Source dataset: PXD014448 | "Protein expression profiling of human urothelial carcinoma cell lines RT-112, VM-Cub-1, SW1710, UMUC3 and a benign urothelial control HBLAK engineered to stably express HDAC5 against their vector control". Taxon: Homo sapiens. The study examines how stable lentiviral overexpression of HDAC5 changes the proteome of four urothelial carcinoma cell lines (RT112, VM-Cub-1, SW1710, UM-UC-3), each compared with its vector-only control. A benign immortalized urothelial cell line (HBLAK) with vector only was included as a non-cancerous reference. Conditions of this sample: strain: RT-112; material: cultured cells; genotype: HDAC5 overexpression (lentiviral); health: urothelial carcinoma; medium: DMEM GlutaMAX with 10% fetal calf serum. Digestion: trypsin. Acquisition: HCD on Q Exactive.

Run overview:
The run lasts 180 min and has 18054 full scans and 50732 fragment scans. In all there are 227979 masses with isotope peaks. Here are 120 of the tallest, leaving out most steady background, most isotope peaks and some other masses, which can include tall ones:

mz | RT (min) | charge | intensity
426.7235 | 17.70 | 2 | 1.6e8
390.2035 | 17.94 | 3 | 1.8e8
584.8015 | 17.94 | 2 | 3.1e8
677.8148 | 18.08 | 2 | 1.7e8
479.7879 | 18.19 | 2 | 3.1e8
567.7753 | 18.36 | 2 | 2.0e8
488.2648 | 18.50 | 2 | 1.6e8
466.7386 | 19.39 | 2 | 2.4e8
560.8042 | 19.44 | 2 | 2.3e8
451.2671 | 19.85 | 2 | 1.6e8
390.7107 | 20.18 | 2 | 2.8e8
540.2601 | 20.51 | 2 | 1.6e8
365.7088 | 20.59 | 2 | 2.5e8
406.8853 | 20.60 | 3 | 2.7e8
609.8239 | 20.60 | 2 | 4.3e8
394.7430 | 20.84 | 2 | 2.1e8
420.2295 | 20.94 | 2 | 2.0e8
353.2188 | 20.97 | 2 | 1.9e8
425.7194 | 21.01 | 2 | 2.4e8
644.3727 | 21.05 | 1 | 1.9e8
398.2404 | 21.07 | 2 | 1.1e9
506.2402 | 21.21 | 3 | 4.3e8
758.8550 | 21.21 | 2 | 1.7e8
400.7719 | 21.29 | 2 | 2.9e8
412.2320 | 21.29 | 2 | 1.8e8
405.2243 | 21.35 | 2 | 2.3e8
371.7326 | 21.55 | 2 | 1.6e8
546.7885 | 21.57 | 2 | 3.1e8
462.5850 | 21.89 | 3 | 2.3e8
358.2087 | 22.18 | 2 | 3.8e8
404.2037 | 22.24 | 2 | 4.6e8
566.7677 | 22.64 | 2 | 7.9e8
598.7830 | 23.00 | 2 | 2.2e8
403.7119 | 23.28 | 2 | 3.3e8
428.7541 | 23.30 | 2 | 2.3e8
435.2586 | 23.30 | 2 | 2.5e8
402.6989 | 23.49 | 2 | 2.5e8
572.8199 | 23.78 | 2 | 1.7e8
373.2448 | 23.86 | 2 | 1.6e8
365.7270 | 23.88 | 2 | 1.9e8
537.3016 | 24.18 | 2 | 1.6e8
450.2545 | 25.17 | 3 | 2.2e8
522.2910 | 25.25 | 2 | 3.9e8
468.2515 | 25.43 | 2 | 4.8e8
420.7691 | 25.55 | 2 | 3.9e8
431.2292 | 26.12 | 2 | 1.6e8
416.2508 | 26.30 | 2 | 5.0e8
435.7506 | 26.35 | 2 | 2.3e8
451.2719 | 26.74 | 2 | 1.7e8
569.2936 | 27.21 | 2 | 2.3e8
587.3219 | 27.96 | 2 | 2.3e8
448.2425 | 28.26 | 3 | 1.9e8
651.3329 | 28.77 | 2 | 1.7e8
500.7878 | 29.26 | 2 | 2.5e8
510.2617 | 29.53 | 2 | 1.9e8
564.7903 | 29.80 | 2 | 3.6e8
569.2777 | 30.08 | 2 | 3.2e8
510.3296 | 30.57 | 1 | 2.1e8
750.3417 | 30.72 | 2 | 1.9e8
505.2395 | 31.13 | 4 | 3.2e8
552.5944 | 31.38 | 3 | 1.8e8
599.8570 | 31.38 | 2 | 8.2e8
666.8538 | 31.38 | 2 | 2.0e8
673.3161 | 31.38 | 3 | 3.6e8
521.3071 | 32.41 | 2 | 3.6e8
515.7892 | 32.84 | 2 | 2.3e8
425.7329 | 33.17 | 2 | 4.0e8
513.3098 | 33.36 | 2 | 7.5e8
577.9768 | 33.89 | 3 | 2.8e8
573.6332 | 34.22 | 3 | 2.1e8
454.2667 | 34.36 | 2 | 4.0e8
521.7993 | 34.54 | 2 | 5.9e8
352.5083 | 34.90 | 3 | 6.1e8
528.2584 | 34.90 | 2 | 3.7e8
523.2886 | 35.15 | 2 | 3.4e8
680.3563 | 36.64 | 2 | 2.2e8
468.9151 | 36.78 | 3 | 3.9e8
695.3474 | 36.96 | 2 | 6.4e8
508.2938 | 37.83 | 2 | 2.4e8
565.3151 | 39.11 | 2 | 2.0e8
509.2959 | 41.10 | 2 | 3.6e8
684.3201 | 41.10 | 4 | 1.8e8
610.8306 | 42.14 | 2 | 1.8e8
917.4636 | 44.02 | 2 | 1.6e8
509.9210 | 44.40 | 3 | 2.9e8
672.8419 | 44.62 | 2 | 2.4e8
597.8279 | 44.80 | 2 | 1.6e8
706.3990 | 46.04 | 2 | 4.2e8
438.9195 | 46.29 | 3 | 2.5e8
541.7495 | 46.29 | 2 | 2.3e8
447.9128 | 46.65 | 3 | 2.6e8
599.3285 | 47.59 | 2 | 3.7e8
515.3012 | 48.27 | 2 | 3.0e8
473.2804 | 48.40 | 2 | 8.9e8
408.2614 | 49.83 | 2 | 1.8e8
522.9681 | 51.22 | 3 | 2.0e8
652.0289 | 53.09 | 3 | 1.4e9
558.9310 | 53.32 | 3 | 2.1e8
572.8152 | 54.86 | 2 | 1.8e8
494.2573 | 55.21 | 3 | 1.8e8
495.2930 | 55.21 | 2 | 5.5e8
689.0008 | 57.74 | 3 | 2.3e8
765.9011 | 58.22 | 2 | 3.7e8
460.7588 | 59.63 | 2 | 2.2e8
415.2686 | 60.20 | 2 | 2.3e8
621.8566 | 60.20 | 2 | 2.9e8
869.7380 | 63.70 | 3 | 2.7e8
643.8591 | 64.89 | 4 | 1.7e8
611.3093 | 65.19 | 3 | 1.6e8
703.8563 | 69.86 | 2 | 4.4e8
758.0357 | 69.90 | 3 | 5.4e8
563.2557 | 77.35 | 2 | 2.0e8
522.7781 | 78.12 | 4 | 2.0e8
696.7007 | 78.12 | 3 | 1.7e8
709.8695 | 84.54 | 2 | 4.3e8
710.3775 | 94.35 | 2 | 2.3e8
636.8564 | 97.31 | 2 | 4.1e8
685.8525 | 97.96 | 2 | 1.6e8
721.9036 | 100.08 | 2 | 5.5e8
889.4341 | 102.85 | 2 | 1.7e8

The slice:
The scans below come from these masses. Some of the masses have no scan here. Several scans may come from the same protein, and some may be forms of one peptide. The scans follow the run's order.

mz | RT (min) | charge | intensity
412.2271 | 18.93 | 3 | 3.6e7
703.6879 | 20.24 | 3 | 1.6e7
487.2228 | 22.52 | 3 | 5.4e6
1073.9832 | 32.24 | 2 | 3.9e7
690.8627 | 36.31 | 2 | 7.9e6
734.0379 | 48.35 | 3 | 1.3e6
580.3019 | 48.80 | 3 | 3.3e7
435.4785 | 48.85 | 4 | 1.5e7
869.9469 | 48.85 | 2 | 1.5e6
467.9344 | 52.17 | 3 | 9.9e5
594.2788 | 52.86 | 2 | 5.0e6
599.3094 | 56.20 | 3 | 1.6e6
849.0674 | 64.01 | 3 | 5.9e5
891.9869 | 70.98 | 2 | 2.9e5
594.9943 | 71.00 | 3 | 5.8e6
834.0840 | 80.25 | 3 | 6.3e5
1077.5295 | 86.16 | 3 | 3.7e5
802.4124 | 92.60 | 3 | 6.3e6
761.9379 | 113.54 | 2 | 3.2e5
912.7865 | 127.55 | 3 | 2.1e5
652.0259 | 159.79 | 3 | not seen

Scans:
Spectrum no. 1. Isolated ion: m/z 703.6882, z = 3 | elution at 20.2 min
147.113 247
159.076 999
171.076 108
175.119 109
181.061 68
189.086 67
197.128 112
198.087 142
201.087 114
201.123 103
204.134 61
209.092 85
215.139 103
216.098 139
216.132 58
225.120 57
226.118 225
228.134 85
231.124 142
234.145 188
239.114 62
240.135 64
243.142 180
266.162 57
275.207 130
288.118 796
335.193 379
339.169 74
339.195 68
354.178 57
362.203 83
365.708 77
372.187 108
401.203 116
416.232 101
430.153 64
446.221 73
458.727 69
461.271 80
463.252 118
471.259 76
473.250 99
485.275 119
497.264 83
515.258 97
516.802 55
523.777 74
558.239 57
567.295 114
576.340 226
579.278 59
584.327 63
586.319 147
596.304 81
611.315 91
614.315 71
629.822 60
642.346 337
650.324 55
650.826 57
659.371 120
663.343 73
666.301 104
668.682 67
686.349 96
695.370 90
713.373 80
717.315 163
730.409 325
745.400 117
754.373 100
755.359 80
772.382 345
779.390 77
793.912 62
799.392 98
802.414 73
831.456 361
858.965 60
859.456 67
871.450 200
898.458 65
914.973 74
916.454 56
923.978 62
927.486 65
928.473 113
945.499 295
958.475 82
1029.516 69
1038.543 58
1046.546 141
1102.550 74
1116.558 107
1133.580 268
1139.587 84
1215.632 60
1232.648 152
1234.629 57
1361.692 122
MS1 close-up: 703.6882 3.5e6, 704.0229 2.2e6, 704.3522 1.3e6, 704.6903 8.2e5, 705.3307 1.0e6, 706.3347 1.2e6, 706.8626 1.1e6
Candidate: not identified

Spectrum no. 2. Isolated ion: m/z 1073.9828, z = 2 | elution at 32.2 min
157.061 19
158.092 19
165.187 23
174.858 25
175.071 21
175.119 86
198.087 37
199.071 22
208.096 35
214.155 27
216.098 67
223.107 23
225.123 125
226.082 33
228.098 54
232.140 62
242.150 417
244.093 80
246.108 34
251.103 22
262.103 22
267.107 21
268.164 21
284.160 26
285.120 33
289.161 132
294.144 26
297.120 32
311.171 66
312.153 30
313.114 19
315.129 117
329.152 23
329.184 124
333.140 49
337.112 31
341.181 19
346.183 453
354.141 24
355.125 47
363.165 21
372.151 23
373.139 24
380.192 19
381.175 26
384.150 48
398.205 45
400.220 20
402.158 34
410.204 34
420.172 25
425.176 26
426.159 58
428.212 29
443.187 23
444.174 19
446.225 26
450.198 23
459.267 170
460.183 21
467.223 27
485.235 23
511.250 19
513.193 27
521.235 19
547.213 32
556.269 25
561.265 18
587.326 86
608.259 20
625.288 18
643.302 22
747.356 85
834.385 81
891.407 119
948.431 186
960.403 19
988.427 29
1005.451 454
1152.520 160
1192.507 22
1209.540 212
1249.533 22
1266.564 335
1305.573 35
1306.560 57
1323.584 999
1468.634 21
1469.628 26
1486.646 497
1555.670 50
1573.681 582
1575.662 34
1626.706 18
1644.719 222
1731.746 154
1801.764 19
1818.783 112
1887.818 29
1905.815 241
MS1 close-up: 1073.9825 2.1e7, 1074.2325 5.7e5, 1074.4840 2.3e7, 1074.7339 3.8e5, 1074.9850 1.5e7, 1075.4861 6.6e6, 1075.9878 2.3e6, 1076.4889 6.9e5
Candidate: LQSSSASYGGGFGGGSC[Carbamidomethyl]QLGGGR (confidence 99%)
Peaks accounted for: int(SS-H2O) 157.061, y1-NH3 158.092, int(SS) 175.071, y1 175.119, int(QS-H2O) 198.087, a2 214.155, int(QS) 216.098, int(SY-CO) 223.107, b2-NH3 225.123, int(SSA-H2O) 228.098, y2 232.140, b2 242.150, int(SSS-H2O) 244.093, int(SSA) 246.108, int(SY) 251.103, int(SSS) 262.103, y3 289.161, b3-H2O 311.171, b3-NH3 312.153, b3 329.184, int(SSSA) 333.140, y4 346.183, b4-H2O 398.205, y5 459.267, b5-H2O 485.235, b6-H2O 556.269, y6 587.326, b7-H2O 643.302, y7 747.356, y8 834.385, y9 891.407, y10 948.431, y11-NH3 988.427, y11 1005.451, y12 1152.520, y13-NH3 1192.507, y13 1209.540, y14-NH3 1249.533, y14 1266.564, y15-H2O 1305.573, y15-NH3 1306.560, y15 1323.584, y16-H2O 1468.634, y16-NH3 1469.628, y16 1486.646, y17-H2O 1555.670, y17 1573.681, y18-H2O 1626.706, y18 1644.719, y19 1731.746, b19 1801.764, y20 1818.783, y21-H2O 1887.818, y21 1905.815

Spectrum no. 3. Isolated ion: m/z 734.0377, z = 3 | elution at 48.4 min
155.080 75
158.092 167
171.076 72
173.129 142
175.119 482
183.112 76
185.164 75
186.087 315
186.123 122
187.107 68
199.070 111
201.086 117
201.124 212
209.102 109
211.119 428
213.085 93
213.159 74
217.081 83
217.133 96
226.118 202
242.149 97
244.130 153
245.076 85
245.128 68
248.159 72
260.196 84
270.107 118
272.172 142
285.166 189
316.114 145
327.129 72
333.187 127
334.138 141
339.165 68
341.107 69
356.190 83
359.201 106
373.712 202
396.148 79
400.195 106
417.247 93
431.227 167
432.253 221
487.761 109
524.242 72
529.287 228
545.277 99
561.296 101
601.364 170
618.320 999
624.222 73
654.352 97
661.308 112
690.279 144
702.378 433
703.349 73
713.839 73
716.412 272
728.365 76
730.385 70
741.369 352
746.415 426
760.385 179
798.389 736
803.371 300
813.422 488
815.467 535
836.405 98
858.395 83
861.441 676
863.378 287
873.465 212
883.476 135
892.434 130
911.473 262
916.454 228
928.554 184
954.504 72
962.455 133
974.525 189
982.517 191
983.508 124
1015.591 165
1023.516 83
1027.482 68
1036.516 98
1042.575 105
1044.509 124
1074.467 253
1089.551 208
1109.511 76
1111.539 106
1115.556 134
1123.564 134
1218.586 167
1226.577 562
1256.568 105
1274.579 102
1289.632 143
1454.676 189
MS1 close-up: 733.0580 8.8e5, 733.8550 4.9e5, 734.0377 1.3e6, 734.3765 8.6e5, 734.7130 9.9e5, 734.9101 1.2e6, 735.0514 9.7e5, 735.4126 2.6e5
Candidate: [Carbamidomethyl]-ARPFPDGLAEDIDKGEVSAR (confidence 80%) / anything else (confidence 20%)
Peaks accounted for: y1-NH3 158.092, y1 175.119, int(KG) 186.123, int(VS) 187.107, int(AE) 201.086, int(PD) 213.085, int(ED-CO) 217.081, int(PF-CO) 217.133, int(GLA) 242.149, int(DK) 244.130, int(ED) 245.076, int(PF) 245.128, int(PDG) 270.107, b2 285.166, int(AED) 316.114, y3 333.187, y7++ 373.712, y8++ 431.227, y4 432.253, y9++ 487.761, b4 529.287, y10++ 545.277, y5 561.296, y6 618.320, p-NH3+++ 728.365, y14++ 730.385, b6 741.369, y7 746.415, b7 798.389, y16++ 836.405, y8 861.441, a8 883.476, b8 911.473, y9 974.525, b9 982.517, y19++ 1036.516, y10 1089.551, b10 1111.539, y11 1218.586, b11 1226.577, y12 1289.632, b13 1454.676

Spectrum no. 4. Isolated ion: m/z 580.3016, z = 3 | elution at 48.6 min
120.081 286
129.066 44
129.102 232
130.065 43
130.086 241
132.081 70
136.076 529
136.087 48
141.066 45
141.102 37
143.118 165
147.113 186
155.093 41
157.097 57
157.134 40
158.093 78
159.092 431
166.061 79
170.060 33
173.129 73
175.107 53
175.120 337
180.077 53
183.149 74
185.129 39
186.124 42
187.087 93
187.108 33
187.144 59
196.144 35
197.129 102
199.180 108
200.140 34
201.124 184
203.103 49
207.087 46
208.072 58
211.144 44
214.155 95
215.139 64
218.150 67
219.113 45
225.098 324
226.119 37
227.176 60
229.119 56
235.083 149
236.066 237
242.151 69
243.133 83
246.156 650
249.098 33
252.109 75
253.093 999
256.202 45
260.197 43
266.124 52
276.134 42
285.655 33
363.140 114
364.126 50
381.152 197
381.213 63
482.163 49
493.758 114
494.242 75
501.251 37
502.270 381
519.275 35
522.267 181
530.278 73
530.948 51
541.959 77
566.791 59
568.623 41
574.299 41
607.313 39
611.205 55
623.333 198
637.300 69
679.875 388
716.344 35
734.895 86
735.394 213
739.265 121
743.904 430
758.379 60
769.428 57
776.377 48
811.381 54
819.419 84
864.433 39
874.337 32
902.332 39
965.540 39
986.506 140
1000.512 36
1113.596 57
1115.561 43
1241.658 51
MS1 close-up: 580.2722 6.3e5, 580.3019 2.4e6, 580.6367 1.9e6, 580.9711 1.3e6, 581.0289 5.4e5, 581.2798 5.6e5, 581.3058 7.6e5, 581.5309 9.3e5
Candidate: DHQLLEPIRDFEAR (confidence 99%)
Peaks accounted for: immonium F 120.081, y1-NH3 158.093, y1 175.120, int(PI-CO) 183.149, int(LL-CO) 199.180, int(PI) 211.144, int(QL-CO) 214.155, int(LE-CO) 215.139, a2 225.098, int(LL) 227.176, b2-H2O 235.083, int(QL) 242.151, int(LE) 243.133, y2 246.156, b2 253.093, int(HQ) 266.124, b3-H2O 363.140, b3-NH3 364.126, b3 381.152, y8-NH3++ 493.758, y8++ 502.270, y4 522.267, y13+++ 541.959, y9++ 566.791, p-H2O+++ 574.299, y10++ 623.333, y5 637.300, y11++ 679.875, y12-H2O++ 734.895, y12-NH3++ 735.394, y12++ 743.904, int(PIRDFE) 758.379, y8-NH3 986.506

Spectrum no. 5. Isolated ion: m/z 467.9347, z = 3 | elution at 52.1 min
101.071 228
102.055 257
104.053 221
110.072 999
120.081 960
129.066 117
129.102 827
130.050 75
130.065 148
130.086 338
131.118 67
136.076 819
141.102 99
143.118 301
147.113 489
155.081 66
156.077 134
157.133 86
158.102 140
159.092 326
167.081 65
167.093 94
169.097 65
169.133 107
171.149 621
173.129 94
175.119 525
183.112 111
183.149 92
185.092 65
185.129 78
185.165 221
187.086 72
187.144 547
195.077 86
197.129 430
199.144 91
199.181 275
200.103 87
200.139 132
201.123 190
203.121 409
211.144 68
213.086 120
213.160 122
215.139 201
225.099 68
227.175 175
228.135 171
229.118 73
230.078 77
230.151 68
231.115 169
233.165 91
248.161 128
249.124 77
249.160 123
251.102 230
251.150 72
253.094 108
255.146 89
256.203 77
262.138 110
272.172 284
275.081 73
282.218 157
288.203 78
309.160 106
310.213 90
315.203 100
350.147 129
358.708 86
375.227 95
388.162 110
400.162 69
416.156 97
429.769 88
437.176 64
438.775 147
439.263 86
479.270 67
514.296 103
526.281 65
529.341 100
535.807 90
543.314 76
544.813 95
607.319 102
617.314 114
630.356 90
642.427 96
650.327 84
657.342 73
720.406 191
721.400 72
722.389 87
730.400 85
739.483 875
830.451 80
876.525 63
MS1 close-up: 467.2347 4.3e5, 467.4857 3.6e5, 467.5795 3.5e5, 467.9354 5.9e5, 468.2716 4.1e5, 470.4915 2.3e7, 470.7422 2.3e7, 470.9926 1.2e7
Candidate: VVDPDHPLAALVR (confidence 99%)
Peaks accounted for: immonium H 110.072, a2 171.149, y1 175.119, b2 199.144, int(PDH) 350.147, y8++ 438.775, y5 529.341, y10-H2O++ 535.807, y10++ 544.813, y6 642.427, y7 739.483, y8 876.525

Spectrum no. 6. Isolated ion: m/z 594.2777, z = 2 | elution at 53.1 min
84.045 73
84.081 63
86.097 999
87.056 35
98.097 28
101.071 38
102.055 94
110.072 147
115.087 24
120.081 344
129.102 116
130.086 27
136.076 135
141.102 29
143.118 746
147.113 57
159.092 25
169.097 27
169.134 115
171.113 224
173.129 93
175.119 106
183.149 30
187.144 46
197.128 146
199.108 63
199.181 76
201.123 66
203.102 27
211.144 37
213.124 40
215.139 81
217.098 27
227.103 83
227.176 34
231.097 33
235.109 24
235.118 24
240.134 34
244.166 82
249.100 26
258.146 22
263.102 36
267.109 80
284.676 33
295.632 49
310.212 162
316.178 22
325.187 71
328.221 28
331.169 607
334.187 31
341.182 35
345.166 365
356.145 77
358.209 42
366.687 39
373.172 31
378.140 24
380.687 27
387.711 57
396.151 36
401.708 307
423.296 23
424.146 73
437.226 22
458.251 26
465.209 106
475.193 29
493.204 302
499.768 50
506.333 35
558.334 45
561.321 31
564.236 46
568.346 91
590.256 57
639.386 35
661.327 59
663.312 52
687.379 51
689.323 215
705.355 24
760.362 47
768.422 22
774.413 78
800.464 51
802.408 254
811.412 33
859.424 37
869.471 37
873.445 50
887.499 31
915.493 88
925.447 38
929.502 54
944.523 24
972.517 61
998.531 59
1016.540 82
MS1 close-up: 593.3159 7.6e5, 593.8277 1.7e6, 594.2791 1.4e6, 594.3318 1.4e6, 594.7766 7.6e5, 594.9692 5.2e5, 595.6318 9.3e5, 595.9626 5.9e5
Candidate: FDNSYSLWR (confidence 95%)
Peaks accounted for: immonium L/I 86.097, immonium N 87.056, immonium F 120.081, immonium Y 136.076, immonium W 159.092, y1 175.119, a2 235.109, b2 263.102, y4 561.321, y6 811.412, y7 925.447

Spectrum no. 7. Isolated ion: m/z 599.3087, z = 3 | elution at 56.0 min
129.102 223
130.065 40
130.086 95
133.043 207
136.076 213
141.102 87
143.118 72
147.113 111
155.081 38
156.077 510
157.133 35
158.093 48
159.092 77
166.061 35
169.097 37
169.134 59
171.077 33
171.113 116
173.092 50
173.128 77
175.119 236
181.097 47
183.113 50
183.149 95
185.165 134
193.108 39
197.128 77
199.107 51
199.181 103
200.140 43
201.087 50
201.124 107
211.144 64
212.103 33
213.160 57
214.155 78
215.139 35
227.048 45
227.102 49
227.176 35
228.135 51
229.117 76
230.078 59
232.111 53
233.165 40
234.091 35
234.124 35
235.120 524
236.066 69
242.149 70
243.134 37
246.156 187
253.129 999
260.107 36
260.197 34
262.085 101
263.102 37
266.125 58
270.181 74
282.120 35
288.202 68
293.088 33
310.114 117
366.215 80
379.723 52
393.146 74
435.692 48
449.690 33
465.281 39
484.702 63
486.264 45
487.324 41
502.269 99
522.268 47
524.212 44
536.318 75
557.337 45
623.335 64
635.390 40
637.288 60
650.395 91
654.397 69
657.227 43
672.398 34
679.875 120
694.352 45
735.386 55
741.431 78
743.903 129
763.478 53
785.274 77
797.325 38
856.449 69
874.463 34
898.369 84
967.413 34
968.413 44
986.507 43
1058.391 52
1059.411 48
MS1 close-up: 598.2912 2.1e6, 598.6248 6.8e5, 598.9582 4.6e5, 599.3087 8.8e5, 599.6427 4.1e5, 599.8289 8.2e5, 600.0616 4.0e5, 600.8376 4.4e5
Candidate: DH[Carbamidomethyl]QLLEPIRDFEAR (confidence 20%) / [Carbamidomethyl]-DHQLLEPIRDFEAR (confidence 15%) / anything else (confidence 65%)
Positional isomers that this scan does not fully resolve.
Peaks accounted for under the best match: y1-NH3 158.093, y1 175.119, y2 246.156, a2 282.120, b2 310.114, b8++ 502.269, y4 522.268, y10++ 623.335, y5 637.288, y11++ 679.875, y12-NH3++ 735.386, y12++ 743.903

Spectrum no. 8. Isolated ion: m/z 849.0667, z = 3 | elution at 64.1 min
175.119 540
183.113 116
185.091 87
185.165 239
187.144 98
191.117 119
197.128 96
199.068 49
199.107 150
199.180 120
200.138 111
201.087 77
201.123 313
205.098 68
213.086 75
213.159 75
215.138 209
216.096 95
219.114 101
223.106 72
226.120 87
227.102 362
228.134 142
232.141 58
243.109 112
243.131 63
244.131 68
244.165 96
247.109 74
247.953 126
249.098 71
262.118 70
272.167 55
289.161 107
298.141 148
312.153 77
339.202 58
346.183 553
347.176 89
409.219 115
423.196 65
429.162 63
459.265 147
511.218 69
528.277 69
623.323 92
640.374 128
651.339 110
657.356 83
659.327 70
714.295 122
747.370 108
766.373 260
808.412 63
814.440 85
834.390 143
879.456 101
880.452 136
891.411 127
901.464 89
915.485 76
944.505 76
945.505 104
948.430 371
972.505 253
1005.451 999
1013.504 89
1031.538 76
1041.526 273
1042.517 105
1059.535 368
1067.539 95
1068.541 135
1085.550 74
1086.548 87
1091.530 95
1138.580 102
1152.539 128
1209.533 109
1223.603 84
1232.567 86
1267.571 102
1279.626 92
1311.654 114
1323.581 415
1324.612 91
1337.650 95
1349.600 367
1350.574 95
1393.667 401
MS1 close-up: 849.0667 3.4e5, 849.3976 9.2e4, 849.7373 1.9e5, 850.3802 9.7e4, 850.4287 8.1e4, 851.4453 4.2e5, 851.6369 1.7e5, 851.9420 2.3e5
Compared with scan 2, this peptide measures about 398.23 Da heavier. Shared peaks include scan 2's y7, y8, y9, y10, y11, y12, y13 and y15. Moved by the same mass: scan 2's b2 to 640.374 (b5 here).
Candidate: [Acetyl]-SLRLQSSSASYGGGFGGGSC[Carbamidomethyl]QLGGGR (confidence 99%)
Peaks accounted for: y1 175.119, b3-H2O++ 191.117, int(GF) 205.098, a2 215.138, int(QS) 216.096, int(LGG) 228.134, y2 232.141, b2 243.131, int(GGF) 262.118, y3 289.161, y4 346.183, y5 459.265, b5 640.374, y7 747.370, b7 814.440, y8 834.390, y9 891.411, b8 901.464, y10 948.430, b9 972.505, y11 1005.451, b10-H2O 1041.526, b10-NH3 1042.517, b10 1059.535, y12 1152.539, y13 1209.533, b12 1279.626, y15 1323.581, b14 1393.667

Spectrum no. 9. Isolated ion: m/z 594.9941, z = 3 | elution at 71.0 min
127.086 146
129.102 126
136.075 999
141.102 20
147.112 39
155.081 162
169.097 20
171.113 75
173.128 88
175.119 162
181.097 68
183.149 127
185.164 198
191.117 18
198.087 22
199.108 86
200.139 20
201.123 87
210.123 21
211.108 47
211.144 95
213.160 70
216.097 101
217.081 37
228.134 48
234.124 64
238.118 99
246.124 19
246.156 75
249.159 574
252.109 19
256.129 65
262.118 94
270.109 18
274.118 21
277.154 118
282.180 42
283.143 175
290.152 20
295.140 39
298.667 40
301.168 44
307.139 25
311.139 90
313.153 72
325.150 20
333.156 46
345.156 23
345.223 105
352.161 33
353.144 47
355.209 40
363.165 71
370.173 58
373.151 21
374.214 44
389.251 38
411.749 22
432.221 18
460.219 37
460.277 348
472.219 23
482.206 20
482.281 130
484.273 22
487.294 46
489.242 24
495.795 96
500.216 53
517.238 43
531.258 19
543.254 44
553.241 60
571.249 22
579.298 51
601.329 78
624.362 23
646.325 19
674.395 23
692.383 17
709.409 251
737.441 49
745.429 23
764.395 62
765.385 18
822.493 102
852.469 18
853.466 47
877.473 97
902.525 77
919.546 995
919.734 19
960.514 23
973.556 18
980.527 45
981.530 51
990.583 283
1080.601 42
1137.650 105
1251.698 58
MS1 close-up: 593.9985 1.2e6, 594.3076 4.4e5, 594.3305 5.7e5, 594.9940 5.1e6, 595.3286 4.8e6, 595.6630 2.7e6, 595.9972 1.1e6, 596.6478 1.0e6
Candidate: LYGPTNFAPIINHVAR (confidence 99%)
Peaks accounted for: int(GP-CO) 127.086, immonium Y 136.075, int(AP-CO) 141.102, int(GP) 155.081, int(AP) 169.097, int(VA) 171.113, y1 175.119, int(PT-H2O) 181.097, int(PI-CO) 183.149, int(TN-H2O) 198.087, int(PT) 199.108, int(IN-CO) 200.139, int(PI) 211.144, int(TN) 216.097, int(IN) 228.134, int(NF-CO) 234.124, int(GPT-H2O) 238.118, y2 246.156, a2 249.159, int(NH) 252.109, int(GPT) 256.129, int(NF) 262.118, b2 277.154, int(API) 282.180, y5-NH3++ 290.152, int(PTN-H2O) 295.140, y5++ 298.667, int(PTN) 313.153, int(NFA) 333.156, int(TNF-H2O) 345.156, y3 345.223, y6++ 355.209, int(TNF) 363.165, int(GPTN) 370.173, y7++ 411.749, int(PTNF) 460.219, y8++ 460.277, y4 482.281, y9++ 495.795, int(PTNFA) 531.258, y5-NH3 579.298, b6 646.325, int(PIINHV) 674.395, y6-NH3 692.383, y6 709.409, y7 822.493, y8-NH3 902.525, y8 919.546, y9-NH3 973.556, y9 990.583, y10 1137.650, y11 1251.698
Likely also present: LVSLASEVQDLHLAQR (3+, m/z 593.66): b2 213.160, y3 374.214, y6 737.441, y7 852.469, y8 980.527

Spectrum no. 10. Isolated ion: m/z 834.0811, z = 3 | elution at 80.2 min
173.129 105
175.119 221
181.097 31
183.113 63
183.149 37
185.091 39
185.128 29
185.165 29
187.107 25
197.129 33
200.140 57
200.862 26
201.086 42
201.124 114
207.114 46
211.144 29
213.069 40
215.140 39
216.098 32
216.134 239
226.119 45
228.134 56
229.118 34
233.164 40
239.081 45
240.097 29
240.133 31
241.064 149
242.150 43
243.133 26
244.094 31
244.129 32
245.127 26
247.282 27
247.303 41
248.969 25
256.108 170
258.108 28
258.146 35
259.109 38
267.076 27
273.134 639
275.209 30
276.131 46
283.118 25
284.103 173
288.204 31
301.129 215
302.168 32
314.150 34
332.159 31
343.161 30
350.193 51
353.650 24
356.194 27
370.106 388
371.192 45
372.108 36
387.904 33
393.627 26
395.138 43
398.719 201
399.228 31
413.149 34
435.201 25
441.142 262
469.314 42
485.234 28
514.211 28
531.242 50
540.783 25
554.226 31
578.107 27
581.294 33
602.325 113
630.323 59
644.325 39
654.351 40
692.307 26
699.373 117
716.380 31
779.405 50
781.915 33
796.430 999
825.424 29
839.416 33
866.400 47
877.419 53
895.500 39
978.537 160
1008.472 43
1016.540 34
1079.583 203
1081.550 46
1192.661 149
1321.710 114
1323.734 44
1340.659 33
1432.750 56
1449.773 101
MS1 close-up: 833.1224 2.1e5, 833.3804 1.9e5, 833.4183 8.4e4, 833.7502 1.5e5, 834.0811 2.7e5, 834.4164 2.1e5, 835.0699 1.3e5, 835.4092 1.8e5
Candidate: no peptide assigned

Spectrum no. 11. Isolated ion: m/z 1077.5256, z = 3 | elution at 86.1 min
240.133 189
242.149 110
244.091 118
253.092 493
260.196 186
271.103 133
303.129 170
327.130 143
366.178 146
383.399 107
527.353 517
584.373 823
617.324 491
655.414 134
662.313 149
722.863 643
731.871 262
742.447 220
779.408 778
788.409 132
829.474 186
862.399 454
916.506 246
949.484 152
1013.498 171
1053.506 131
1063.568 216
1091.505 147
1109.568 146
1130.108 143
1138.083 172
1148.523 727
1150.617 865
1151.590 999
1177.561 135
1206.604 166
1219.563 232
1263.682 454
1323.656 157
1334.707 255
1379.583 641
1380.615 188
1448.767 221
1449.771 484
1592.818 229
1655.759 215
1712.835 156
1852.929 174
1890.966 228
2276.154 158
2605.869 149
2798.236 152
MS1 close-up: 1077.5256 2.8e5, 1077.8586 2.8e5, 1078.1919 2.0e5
Candidate: DHLGDNRTELPLTLYLC[Carbamidomethyl]AGTQAESAQSNR (confidence 90%)
Peaks accounted for: b2 253.092, b3 366.178, y6 662.313, b13-H2O++ 722.863, b13++ 731.871, b14-H2O++ 779.408, b14++ 788.409, y8 862.399, y10 1091.505, y11 1148.523, y12 1219.563, y13 1379.583, y15 1655.759

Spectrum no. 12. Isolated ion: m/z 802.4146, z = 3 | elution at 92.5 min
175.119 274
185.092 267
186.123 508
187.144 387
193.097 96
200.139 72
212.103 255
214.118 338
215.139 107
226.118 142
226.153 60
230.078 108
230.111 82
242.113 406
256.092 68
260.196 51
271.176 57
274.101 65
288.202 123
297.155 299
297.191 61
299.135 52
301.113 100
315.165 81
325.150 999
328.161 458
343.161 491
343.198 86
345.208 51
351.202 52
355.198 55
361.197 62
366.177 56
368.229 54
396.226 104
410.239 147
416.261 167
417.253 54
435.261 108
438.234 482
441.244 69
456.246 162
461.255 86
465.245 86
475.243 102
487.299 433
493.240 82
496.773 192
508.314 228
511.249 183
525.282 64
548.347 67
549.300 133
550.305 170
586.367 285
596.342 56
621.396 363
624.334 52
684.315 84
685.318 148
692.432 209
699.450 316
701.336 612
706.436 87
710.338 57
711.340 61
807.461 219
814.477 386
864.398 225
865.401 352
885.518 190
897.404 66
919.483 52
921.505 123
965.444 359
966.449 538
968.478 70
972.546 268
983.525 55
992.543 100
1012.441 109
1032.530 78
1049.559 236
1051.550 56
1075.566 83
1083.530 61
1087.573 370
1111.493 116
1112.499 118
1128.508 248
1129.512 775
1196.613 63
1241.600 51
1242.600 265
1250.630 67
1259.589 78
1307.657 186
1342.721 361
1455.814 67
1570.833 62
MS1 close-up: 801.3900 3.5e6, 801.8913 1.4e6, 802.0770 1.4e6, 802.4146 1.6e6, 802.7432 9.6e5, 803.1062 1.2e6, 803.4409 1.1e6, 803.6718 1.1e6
Candidate: no peptide assigned

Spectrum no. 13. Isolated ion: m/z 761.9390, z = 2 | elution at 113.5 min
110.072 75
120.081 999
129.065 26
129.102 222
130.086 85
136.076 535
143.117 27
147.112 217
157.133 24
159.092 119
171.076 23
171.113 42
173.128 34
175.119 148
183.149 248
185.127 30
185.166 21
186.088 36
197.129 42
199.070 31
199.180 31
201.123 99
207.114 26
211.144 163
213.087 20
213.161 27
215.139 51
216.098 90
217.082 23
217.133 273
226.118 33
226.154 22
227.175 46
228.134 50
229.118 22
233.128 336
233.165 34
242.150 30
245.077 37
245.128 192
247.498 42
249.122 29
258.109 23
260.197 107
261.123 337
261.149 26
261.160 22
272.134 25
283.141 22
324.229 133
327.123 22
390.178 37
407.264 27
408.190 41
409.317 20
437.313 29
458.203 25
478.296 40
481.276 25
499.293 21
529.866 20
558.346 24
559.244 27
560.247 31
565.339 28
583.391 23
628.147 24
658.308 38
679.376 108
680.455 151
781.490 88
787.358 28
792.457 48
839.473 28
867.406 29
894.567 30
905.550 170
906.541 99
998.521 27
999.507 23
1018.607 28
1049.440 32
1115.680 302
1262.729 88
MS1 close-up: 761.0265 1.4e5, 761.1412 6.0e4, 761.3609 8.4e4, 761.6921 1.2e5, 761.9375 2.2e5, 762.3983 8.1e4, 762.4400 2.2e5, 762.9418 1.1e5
Candidate: YPFPILINSAFLK (confidence 99%)
Peaks accounted for: immonium F 120.081, y1-H2O 129.102, y1-NH3 130.086, immonium Y 136.076, y1 147.112, int(PI-CO) 183.149, int(IL-CO) 199.180, int(PI) 211.144, int(PF-CO) 217.133, int(IL) 227.175, int(IN) 228.134, a2 233.128, int(FL-CO) 233.165, int(PF) 245.128, y2 260.197, b2 261.123, int(FL) 261.160, int(PIL) 324.229, b3-H2O 390.178, y3 407.264, b3 408.190, int(PILI) 437.313, y4 478.296, y10++ 558.346, y5 565.339, y6 679.376, y7 792.457, y8 905.550, y10 1115.680, y11 1262.729

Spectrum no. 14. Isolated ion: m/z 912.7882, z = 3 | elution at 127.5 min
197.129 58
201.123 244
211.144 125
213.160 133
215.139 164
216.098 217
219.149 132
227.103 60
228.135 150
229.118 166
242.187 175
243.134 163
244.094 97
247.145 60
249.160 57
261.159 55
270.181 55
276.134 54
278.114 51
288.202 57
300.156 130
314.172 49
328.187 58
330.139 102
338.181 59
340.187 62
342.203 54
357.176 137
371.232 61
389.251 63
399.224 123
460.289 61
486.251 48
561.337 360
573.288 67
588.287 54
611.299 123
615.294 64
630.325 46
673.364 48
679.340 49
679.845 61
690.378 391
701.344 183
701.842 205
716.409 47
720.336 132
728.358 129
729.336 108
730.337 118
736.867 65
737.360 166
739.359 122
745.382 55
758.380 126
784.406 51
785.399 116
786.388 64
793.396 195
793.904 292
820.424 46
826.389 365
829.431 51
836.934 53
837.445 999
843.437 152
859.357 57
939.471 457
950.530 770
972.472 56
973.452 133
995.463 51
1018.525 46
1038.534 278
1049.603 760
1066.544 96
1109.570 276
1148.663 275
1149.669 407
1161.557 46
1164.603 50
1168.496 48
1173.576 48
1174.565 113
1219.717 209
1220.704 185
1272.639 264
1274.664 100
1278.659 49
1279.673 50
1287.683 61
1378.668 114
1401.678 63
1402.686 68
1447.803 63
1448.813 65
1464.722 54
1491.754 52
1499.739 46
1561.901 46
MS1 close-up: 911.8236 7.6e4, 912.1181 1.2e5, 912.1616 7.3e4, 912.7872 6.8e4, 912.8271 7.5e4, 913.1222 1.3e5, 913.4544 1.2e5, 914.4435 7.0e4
Candidate: SQNYNIFQLENLYAVISQC[Carbamidomethyl]IYR (confidence 99%)
Peaks accounted for: b2 216.098, b3 330.139, y2 338.181, y4 611.299, b6 720.336, y5 739.359, y6 826.389, y7 939.471, b8 995.463, y8 1038.534, y9 1109.570, y10 1272.639, b12 1464.722, y12 1499.739
Likely also present: IKEDEDDKTVLDLAVVLFETATLR (3+, m/z 911.83): b2 242.187, y2 288.202, b3 371.232, y3 389.251, y4 460.289, y5 561.337, y6 690.378, y7 837.445, y8 950.530, b8 973.452, y9 1049.603, y10 1148.663, b12 1401.678

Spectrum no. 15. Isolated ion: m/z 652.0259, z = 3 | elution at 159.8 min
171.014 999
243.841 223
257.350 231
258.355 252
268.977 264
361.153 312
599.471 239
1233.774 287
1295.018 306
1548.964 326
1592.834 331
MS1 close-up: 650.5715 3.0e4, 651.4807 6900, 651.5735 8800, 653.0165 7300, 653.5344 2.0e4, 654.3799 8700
Candidate: unknown

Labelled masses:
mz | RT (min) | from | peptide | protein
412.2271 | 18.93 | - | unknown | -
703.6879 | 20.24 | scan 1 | unknown | -
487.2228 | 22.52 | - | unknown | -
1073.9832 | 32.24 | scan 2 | LQSSSASYGGGFGGGSC[Carbamidomethyl]QLGGGR | KRT13 (or a close relative), a contaminant
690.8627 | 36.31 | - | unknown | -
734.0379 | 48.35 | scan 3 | [Carbamidomethyl]-ARPFPDGLAEDIDKGEVSAR (uncertain) | EEF2, if the peptide is right
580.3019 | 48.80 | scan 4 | DHQLLEPIRDFEAR | TRIM29
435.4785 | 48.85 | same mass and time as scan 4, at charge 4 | DHQLLEPIRDFEAR | TRIM29
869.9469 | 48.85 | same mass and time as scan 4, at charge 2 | DHQLLEPIRDFEAR | TRIM29
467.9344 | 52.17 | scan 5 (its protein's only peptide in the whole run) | VVDPDHPLAALVR | SFSWAP (rests on one peptide)
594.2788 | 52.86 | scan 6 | FDNSYSLWR | ACBD3
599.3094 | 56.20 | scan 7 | DH[Carbamidomethyl]QLLEPIRDFEAR (only a guess) | TRIM29, if the peptide is right
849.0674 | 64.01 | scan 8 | [Acetyl]-SLRLQSSSASYGGGFGGGSC[Carbamidomethyl]QLGGGR | KRT13 (or a close relative), a contaminant
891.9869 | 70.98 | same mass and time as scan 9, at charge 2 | LYGPTNFAPIINHVAR | CPNE1
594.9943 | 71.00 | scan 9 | LYGPTNFAPIINHVAR | CPNE1
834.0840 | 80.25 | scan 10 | unknown | -
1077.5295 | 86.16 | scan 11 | DHLGDNRTELPLTLYLC[Carbamidomethyl]AGTQAESAQSNR | GRWD1
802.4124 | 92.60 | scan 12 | unknown | -
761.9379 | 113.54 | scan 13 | YPFPILINSAFLK | INTS7
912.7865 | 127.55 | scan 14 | SQNYNIFQLENLYAVISQC[Carbamidomethyl]IYR | ATAD2
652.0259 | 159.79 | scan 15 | unknown | -

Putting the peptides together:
- Scans 2 and 8: 2 peptides of Keratin, type I cytoskeletal 13 (KRT13, P13646), a common contaminant. These scans cover residues 2-27 of its 458 residues.